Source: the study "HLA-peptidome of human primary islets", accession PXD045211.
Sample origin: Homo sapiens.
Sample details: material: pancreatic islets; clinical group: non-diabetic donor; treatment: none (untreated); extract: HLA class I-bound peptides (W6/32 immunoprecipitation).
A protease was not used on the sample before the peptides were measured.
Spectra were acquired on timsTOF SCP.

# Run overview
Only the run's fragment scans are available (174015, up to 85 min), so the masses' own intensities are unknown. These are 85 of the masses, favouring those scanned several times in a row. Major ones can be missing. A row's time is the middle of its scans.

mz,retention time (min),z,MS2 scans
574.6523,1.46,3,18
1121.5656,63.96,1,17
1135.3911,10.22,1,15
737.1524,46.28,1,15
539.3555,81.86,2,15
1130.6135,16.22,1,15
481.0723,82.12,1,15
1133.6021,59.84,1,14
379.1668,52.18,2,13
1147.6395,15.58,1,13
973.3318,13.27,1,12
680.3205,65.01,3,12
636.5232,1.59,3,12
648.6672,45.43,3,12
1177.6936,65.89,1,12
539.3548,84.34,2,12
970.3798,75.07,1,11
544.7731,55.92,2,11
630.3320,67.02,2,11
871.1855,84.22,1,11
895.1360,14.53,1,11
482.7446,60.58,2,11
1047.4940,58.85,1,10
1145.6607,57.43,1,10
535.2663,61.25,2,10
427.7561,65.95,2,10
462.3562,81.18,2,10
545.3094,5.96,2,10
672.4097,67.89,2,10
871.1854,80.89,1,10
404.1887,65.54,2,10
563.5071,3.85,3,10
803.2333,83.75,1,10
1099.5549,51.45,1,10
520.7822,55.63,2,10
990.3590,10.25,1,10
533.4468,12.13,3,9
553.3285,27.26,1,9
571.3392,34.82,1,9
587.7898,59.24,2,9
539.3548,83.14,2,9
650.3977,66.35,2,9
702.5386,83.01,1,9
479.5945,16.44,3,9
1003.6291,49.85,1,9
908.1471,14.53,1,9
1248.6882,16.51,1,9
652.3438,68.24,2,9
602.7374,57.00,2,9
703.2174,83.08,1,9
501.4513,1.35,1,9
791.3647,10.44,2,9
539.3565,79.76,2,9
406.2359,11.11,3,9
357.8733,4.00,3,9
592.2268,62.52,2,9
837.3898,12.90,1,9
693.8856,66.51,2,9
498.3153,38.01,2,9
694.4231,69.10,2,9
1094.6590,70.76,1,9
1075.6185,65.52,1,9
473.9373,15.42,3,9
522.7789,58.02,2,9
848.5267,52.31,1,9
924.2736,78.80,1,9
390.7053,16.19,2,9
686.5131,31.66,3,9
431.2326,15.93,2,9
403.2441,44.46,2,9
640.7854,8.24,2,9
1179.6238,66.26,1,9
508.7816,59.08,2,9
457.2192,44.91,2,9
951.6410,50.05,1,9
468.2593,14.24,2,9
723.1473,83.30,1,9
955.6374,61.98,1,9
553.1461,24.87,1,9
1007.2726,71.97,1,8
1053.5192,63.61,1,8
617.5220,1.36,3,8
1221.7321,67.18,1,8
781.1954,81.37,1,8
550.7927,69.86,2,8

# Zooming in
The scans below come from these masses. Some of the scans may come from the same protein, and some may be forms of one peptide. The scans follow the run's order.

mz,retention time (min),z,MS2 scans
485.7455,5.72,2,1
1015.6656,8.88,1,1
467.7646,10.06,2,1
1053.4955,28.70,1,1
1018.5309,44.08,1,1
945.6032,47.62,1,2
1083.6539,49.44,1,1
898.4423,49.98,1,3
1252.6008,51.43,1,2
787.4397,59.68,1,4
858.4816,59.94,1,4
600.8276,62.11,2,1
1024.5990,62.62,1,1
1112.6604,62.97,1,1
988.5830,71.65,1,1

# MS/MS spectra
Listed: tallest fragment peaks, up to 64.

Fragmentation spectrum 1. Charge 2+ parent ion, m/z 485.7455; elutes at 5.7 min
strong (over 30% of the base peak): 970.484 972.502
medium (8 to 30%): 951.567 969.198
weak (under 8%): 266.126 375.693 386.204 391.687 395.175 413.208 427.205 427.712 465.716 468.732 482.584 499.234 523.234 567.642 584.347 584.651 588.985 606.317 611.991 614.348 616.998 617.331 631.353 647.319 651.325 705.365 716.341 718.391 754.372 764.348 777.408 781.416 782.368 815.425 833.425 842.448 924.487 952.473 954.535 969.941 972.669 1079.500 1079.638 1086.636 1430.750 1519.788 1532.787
Interpretation: HQEGAKMAV, probability 90%
From: Catenin beta-1 (CTNNB1, P35222)
Peak labels: b(2) = 266.13, b(7)++ = 391.69, b(8)++ = 427.21, b(5) = 523.23, b(6) = 651.33, y(7) = 705.37, a(7) = 754.37, b(7) = 782.37, y(8) = 833.43, prec = 970.48

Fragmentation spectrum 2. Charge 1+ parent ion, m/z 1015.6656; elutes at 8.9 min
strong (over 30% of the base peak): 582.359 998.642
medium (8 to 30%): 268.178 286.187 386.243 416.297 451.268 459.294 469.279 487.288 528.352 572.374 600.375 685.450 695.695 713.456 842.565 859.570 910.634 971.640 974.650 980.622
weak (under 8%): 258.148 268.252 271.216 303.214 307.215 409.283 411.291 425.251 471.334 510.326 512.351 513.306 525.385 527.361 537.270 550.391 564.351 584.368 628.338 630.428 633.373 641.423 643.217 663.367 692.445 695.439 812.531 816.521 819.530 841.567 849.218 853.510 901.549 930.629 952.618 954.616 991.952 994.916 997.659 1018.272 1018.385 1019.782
Interpretation: SVAKTILKR, probability 99%
From: MOB kinase activator 1A (MOB1A, Q9H8S9) (or a close relative)
Peak labels: b(3) = 258.15, y(2) = 303.21, b(4) = 386.24, y(3) = 416.30, a(5) = 459.29, b(5)-H2O = 469.28, b(5) = 487.29, y(4)-NH3 = 512.35, a(6) = 572.37, b(6)-H2O = 582.36, b(6) = 600.38, y(5) = 630.43, b(7)-H2O = 695.44, b(7) = 713.46, y(7)-NH3 = 812.53, b(8) = 841.57, y(8)-H2O = 910.63, prec-H2O = 997.66, prec-NH3 = 998.64

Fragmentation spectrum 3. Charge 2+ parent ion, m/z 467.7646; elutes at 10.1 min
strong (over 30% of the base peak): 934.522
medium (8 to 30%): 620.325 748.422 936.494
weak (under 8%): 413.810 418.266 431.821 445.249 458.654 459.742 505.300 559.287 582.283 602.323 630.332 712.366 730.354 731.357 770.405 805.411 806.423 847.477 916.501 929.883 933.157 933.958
Interpretation: SVKDSLTGK, probability 98%
From: PH domain leucine-rich repeat-containing protein phosphatase 1 (PHLPP1, O60346)
Peak labels: y(4) = 418.27, y(5) = 505.30, y(6)-H2O = 602.32, y(6) = 620.33, b(6) = 630.33, y(7) = 748.42, b(8)-H2O = 770.41, y(8) = 847.48, prec = 934.52

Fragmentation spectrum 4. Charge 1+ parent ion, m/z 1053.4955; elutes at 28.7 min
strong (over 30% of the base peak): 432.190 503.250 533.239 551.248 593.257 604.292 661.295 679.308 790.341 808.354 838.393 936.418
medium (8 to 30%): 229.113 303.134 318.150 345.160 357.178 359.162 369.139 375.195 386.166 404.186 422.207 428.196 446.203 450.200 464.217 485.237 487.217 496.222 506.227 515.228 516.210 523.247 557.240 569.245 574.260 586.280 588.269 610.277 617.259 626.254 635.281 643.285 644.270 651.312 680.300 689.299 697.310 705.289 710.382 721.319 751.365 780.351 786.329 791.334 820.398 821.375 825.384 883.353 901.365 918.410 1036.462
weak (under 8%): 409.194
Interpretation: SQSFTQEQV, probability 99%
From: Catenin beta-1 (CTNNB1, P35222)
Peak labels: b(3) = 303.13, y(3)-H2O = 357.18, internal TQE = 359.16, y(3) = 375.20, internal QEQ = 386.17, a(4) = 422.21, b(4)-H2O = 432.19, b(4) = 450.20, internal QSFT = 464.22, y(4)-H2O = 485.24, internal TQEQ = 487.22, y(4) = 503.25, internal FTQE = 506.23, a(5) = 523.25, b(5)-H2O = 533.24, b(5) = 551.25, y(5)-H2O = 586.28, y(5) = 604.29, a(6) = 651.31, b(6)-H2O = 661.30, b(6) = 679.31, b(6) 13C = 680.30, y(6) = 751.37, a(7) = 780.35, b(7)-H2O = 790.34, b(7)-NH3 = 791.33, b(7) = 808.35, y(7)-H2O = 820.40, y(7)-NH3 = 821.38, y(7) = 838.39, b(8)-H2O = 918.41, b(8) = 936.42, prec-NH3 = 1036.46

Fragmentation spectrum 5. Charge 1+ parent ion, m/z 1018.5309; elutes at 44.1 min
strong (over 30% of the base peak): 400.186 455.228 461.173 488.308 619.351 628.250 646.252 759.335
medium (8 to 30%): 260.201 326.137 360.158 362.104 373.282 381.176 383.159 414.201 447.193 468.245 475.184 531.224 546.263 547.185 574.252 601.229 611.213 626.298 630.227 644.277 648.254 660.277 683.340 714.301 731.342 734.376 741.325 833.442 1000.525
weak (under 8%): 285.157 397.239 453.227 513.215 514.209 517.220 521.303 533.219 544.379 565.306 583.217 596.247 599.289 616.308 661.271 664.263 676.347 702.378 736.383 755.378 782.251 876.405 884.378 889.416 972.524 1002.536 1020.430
Interpretation: GQVDMDIKL, probability 98%
From: Kinesin-like protein KIF1C (KIF1C, O43896)
Peak labels: y(2) = 260.20, b(3) = 285.16, internal MDI = 360.16, internal DMD = 362.10, y(3) = 373.28, b(4)-NH3 = 383.16, b(4) = 400.19, internal VDMD = 461.17, internal DMDI = 475.18, y(4) = 488.31, b(5)-H2O = 513.22, b(5) = 531.22, y(5) = 619.35, b(6) = 646.25, a(7) = 731.34, y(6) = 734.38, b(7)-H2O = 741.33, b(7) = 759.34, y(7) = 833.44, prec-H2O = 1000.53

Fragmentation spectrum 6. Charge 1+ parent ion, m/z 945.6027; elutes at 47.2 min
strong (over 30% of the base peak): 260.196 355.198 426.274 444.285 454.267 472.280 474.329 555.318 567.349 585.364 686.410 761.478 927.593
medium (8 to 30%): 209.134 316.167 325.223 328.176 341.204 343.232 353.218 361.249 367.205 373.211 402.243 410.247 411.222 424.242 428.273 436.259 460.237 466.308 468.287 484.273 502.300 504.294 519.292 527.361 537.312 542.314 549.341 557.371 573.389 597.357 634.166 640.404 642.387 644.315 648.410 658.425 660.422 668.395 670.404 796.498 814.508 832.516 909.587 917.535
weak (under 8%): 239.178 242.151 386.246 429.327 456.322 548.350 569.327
Interpretation: ALTSVLTKI, probability 99%
From: Ankyrin-3 (ANK3, Q12955)
Peak labels: y(2) = 260.20, y(3)-H2O = 343.23, b(4)-H2O = 355.20, y(3) = 361.25, b(4) = 373.21, a(5) = 444.29, b(5)-H2O = 454.27, y(4)-H2O = 456.32, b(5) = 472.28, y(4) = 474.33, a(6) = 557.37, b(6)-H2O = 567.35, y(5) = 573.39, b(6) = 585.36, y(6) = 660.42, b(7)-H2O = 668.40, b(7) = 686.41, y(7) = 761.48, b(8)-H2O = 796.50, b(8) = 814.51, prec-H2O = 927.59

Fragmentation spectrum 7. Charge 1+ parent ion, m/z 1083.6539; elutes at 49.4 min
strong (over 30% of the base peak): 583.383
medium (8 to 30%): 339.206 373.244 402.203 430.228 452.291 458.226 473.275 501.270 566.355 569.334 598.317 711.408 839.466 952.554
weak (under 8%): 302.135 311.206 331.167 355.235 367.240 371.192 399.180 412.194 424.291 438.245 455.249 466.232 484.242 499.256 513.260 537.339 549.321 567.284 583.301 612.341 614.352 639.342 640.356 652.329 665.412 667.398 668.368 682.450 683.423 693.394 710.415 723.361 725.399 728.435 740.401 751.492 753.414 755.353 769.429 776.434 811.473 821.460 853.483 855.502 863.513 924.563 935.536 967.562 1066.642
Interpretation: AKSDVPIQLL, probability 99%
From: Rho guanine nucleotide exchange factor 18 (ARHGEF18, Q6ZSZ5)
Peak labels: internal SDV = 302.14, internal KSD = 331.17, internal PIQ = 339.21, y(3)-H2O = 355.24, y(3) = 373.24, b(4) = 402.20, internal KSDV = 430.23, internal PIQL = 452.29, a(5) = 473.28, b(5)-NH3 = 484.24, b(5) = 501.27, y(5)-NH3 = 566.36, y(5) = 583.38, b(6) = 598.32, y(6)-NH3 = 665.41, y(6) = 682.45, b(7)-H2O = 693.39, b(7) = 711.41, a(8) = 811.47, b(8)-H2O = 821.46, b(8) = 839.47, a(9) = 924.56, b(9)-NH3 = 935.54, b(9) = 952.55, prec-NH3 = 1066.64

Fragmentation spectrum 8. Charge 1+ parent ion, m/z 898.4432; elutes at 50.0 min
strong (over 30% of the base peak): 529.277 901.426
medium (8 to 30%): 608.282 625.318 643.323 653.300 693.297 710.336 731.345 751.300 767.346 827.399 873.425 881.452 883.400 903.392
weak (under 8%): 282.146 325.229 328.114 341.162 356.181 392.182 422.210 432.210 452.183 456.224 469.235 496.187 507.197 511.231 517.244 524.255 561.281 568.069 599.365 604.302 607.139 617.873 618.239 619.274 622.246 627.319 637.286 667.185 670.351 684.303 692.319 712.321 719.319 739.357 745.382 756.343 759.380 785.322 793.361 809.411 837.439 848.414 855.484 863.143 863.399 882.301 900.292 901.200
Interpretation: APSNPWGGL, probability 99%
From: Cytoplasmic polyadenylation element-binding protein 3 (CPEB3, Q8NE35)
Peak labels: internal PWG = 341.16, y(4) = 432.21, y(5) = 529.28, y(6) = 643.32, b(6) = 653.30, b(7)-H2O = 692.32, b(7)-NH3 = 693.30, b(7) = 710.34, y(7)-H2O = 712.32, a(8) = 739.36, b(8) = 767.35, y(8)-H2O = 809.41, y(8) = 827.40

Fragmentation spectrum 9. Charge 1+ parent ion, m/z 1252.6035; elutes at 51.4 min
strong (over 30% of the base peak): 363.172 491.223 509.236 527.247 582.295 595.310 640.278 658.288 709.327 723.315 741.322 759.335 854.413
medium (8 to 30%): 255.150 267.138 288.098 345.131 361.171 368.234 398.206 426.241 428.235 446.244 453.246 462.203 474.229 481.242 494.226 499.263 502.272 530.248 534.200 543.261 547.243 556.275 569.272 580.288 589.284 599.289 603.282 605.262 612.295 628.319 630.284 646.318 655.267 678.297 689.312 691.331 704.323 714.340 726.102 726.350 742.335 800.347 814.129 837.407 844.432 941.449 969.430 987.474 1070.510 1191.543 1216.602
Interpretation: EPATQMTLNTF, probability 99%
From: DNA-directed RNA polymerase II subunit RPB1 (POLR2A, P24928)
Peak labels: y(2) = 267.14, y(3)-H2O = 363.17, internal PATQ = 398.21, internal TQMT = 462.20, b(5)-H2O = 509.24, b(5) = 527.25, y(5) = 595.31, a(6) = 630.28, b(6)-H2O = 640.28, b(6) = 658.29, y(6)-NH3 = 709.33, y(6) = 726.35, b(7)-H2O = 741.32, b(7)-H2O 13C = 742.34, b(7) = 759.34, y(7) = 854.41, b(9)-NH3 = 969.43

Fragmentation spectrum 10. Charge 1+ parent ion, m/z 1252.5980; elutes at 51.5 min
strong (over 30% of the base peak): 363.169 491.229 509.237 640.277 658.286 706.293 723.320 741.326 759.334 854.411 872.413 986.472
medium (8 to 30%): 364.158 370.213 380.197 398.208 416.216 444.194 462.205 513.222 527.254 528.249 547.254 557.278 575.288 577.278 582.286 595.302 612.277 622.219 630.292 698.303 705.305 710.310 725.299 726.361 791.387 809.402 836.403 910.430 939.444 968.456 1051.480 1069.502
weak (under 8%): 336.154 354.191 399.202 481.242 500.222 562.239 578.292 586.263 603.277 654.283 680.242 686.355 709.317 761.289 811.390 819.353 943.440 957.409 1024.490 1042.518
Same precursor as scan 9 and at about the same time. Shared peaks include scan 9's b(5), b(6), b(7), y(5), y(6) and y(7).
Interpretation: EPATQMTLNTF, probability 99%
From: DNA-directed RNA polymerase II subunit RPB1 (POLR2A, P24928)
Peak labels: y(3)-H2O = 363.17, internal PATQ = 398.21, b(4) = 399.20, internal TQMT = 462.21, b(5)-H2O = 509.24, b(5) = 527.25, b(5) 13C = 528.25, y(5)-H2O = 577.28, y(5)-NH3 = 578.29, y(5) = 595.30, a(6) = 630.29, b(6)-H2O = 640.28, b(6) = 658.29, y(6)-NH3 = 709.32, y(6) = 726.36, b(7)-H2O = 741.33, b(7) = 759.33, y(7)-H2O = 836.40, y(7) = 854.41, b(8) = 872.41, b(9)-H2O = 968.46, b(9) = 986.47, b(10)-H2O = 1069.50

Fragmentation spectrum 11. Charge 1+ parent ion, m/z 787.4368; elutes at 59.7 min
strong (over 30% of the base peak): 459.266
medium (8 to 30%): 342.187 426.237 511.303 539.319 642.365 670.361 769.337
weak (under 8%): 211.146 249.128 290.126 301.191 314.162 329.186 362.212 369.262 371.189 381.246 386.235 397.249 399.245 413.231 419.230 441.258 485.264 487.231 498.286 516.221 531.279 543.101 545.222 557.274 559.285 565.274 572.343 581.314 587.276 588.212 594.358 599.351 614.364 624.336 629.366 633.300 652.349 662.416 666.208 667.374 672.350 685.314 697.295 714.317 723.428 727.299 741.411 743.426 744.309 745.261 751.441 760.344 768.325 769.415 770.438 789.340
Interpretation: ASGLPLMV, probability 90%; alternatively TNLPLMV, probability 5%
More than one peptide fits the precursor and some of the fragments.
From: Thioredoxin domain-containing protein 12 (TXNDC12, O95881)
Peak labels for the leading candidate: internal LP = 211.15, y(2) = 249.13, a(4) = 301.19, b(4) = 329.19, internal PLM = 342.19, y(3) = 362.21, internal GLPL = 381.25, b(5) = 426.24, y(4)-H2O = 441.26, y(4) = 459.27, b(6) = 539.32, y(5) = 572.34, y(6) = 629.37, a(7) = 642.37, b(7)-H2O = 652.35, b(7) = 670.36

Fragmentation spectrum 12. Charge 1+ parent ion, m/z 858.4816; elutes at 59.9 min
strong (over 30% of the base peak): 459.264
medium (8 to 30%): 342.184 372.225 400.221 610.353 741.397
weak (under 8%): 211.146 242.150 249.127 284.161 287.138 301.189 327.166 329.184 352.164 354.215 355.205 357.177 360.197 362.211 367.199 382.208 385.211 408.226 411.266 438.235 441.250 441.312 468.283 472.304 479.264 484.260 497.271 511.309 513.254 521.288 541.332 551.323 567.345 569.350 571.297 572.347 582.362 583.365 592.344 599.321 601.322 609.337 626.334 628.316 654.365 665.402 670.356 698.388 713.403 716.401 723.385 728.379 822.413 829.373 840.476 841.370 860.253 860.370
Against scan 11, the neutral mass is about 71.04 Da heavier. The peaks in common include that scan's y(2), y(3), y(4) and y(5). Shifted by that mass: that scan's b(4) to 400.22 (b(5) here), b(5) to 497.27 (b(6) here), b(6) to 610.35 (b(7) here), b(7) to 741.40 (b(8) here).
Interpretation: AASGLPLMV, probability 99%
From: Thioredoxin domain-containing protein 12 (TXNDC12, O95881)
Peak labels: internal LP = 211.15, y(2) = 249.13, b(4) = 287.14, internal ASGL = 329.18, internal PLM = 342.18, y(3) = 362.21, a(5) = 372.23, b(5)-H2O = 382.21, b(5) = 400.22, y(4)-H2O = 441.25, y(4) = 459.26, b(6)-H2O = 479.26, b(6) = 497.27, y(5) = 572.35, a(7) = 582.36, b(7)-H2O = 592.34, b(7) = 610.35, y(7)-H2O = 698.39, a(8) = 713.40, y(7) = 716.40, b(8)-H2O = 723.39, b(8) = 741.40

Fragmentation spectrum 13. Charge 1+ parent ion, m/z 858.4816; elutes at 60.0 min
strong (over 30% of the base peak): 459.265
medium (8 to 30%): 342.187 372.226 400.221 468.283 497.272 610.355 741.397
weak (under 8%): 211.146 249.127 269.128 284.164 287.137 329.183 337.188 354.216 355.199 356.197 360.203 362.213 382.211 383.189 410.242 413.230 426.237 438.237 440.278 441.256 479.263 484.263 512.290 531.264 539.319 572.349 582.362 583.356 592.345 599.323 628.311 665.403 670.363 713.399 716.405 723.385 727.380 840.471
Same precursor as scan 12 and at about the same time. Recurring here: that scan's b(6), b(7), b(8), y(2), y(3), y(4), y(5) and y(7).
Interpretation: AASGLPLMV, probability 99%
From: Thioredoxin domain-containing protein 12 (TXNDC12, O95881)
Peak labels: internal LP = 211.15, y(2) = 249.13, b(4)-H2O = 269.13, b(4) = 287.14, internal ASGL = 329.18, internal PLM = 342.19, internal SGLP = 355.20, internal SGLP 13C = 356.20, y(3) = 362.21, a(5) = 372.23, b(5)-H2O = 382.21, b(5) = 400.22, y(4)-H2O = 441.26, y(4) = 459.27, b(6)-H2O = 479.26, b(6) = 497.27, y(5) = 572.35, a(7) = 582.36, a(7) 13C = 583.36, b(7)-H2O = 592.35, b(7) = 610.36, a(8) = 713.40, y(7) = 716.41, b(8)-H2O = 723.39, b(8) = 741.40, prec-H2O = 840.47

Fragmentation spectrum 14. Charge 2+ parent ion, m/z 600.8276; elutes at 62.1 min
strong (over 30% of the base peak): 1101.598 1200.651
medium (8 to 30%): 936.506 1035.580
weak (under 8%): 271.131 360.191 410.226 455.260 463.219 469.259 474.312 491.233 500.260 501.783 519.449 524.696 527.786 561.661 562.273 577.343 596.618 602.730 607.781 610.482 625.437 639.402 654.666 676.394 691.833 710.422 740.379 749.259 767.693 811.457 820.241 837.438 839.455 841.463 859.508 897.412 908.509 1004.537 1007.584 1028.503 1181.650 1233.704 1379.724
Interpretation: VPYMAKFVVF, probability 99%
From: Ankyrin-3 (ANK3, Q12955) (or a close relative)
Peak labels: b(3) = 360.19, b(7)-H2O++ = 410.23, internal KFVV = 474.31, b(4) = 491.23, b(5) = 562.27, y(5) = 639.40, y(6) = 710.42, b(7) = 837.44, y(7) = 841.46, a(8) = 908.51, b(8) = 936.51, y(8) = 1004.54, a(9) = 1007.58, b(9) = 1035.58, y(9) = 1101.60, prec = 1200.65

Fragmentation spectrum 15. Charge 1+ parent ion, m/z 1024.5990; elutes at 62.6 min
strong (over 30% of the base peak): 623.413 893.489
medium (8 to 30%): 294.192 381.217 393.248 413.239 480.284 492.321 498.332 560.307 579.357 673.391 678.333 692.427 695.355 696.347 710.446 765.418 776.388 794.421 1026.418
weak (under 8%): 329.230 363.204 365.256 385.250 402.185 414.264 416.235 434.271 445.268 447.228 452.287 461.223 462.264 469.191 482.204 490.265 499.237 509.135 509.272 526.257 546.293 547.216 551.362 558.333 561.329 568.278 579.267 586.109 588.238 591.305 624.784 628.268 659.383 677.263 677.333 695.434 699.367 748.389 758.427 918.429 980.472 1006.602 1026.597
Interpretation: WQSPPVVVI, probability 99%
From: Origin recognition complex subunit 3 (ORC3, Q9UBD5)
Peak labels: internal SPPV = 381.22, internal PPVV = 393.25, b(4)-NH3 = 482.20, internal PPVVV = 492.32, y(6) = 623.41, b(6) = 695.36, b(6) 13C = 696.35, y(7) = 710.45, b(7) = 794.42, b(8) = 893.49

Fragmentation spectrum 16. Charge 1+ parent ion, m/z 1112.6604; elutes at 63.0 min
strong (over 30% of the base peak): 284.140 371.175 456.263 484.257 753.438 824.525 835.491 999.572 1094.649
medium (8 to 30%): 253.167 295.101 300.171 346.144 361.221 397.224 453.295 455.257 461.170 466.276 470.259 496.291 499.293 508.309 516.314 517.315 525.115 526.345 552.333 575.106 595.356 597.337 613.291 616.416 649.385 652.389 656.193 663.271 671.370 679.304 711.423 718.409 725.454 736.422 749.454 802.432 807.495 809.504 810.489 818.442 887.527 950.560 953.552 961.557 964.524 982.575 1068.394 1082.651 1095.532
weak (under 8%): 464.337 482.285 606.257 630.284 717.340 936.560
Interpretation: SPWLLRVEL, probability 99%
From: DNA-directed RNA polymerase II subunit RPB1 (POLR2A, P24928)
Peak labels: b(3) = 371.18, internal PWL = 397.22, a(4) = 456.26, b(4) = 484.26, y(4)-NH3 = 499.29, y(4) = 516.31, b(5) = 597.34, y(6)-NH3 = 725.45, b(6)-NH3 = 736.42, b(6) = 753.44, b(7)-NH3 = 835.49, b(8)-NH3 = 964.52, prec-H2O = 1094.65

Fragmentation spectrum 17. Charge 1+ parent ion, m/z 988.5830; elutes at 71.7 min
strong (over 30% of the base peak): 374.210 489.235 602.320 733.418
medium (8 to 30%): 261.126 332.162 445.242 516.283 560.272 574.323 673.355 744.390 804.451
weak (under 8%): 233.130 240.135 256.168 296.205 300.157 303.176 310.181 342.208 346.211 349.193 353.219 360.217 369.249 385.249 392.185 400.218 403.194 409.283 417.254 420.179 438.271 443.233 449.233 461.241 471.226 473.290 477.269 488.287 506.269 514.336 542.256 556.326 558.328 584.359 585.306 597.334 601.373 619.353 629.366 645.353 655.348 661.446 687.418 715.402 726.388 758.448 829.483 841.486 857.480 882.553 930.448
Interpretation: ALAPYLDLL, probability 99%
From: SET domain-containing protein 4 (SETD4, Q9NVD3)
Peak labels: b(3) = 256.17, internal APY = 332.16, y(3)-H2O = 342.21, b(4) = 353.22, y(3) = 360.22, internal PYL = 374.21, internal YLD = 392.19, internal LAPY = 445.24, y(4) = 473.29, a(5) = 488.29, internal PYLD = 489.24, b(5) = 516.28, a(6) = 601.37, internal PYLDL = 602.32, b(6) = 629.37, y(6)-H2O = 715.40, b(7)-H2O = 726.39, y(6) = 733.42, b(7) = 744.39, y(7) = 804.45, a(8) = 829.48, b(8) = 857.48

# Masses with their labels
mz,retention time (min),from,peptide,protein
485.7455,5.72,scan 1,HQEGAKMAV,CTNNB1
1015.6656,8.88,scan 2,SVAKTILKR,MOB1A (or a close relative)
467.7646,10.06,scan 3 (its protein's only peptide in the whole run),SVKDSLTGK,PHLPP1 (rests on one peptide)
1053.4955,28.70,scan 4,SQSFTQEQV,CTNNB1
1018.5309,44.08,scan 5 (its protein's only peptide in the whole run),GQVDMDIKL,KIF1C (rests on one peptide)
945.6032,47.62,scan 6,ALTSVLTKI,ANK3
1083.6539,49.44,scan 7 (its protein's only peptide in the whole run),AKSDVPIQLL,ARHGEF18 (rests on one peptide)
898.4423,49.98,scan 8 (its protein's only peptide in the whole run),APSNPWGGL,CPEB3 (rests on one peptide)
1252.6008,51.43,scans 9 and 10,EPATQMTLNTF,POLR2A
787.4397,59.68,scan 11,ASGLPLMV,TXNDC12
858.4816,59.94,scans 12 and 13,AASGLPLMV,TXNDC12
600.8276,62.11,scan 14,VPYMAKFVVF,ANK3 (or a close relative)
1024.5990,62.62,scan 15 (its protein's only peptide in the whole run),WQSPPVVVI,ORC3 (rests on one peptide)
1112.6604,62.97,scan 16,SPWLLRVEL,POLR2A
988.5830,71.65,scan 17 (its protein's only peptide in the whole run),ALAPYLDLL,SETD4 (rests on one peptide)

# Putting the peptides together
- Scans 1 and 4: 2 peptides of Catenin beta-1 (CTNNB1, P35222). These scans cover residues 71-79 and 265-273 of its 781 residues.
- Scans 6 and 14: 2 peptides of Ankyrin-3 (ANK3, Q12955). These scans cover residues 1308-1317 and 4153-4161 of its 4377 residues. 1 of the peptides could also come from a close relative.
- Scans 9, 10 and 16: 2 peptides of DNA-directed RNA polymerase II subunit RPB1 (POLR2A, P24928). These scans cover residues 1097-1107 and 1208-1216 of its 1970 residues.
- Scans 11, 12 and 13: 2 peptides of Thioredoxin domain-containing protein 12 (TXNDC12, O95881). These scans cover residues 51-59 of its 172 residues.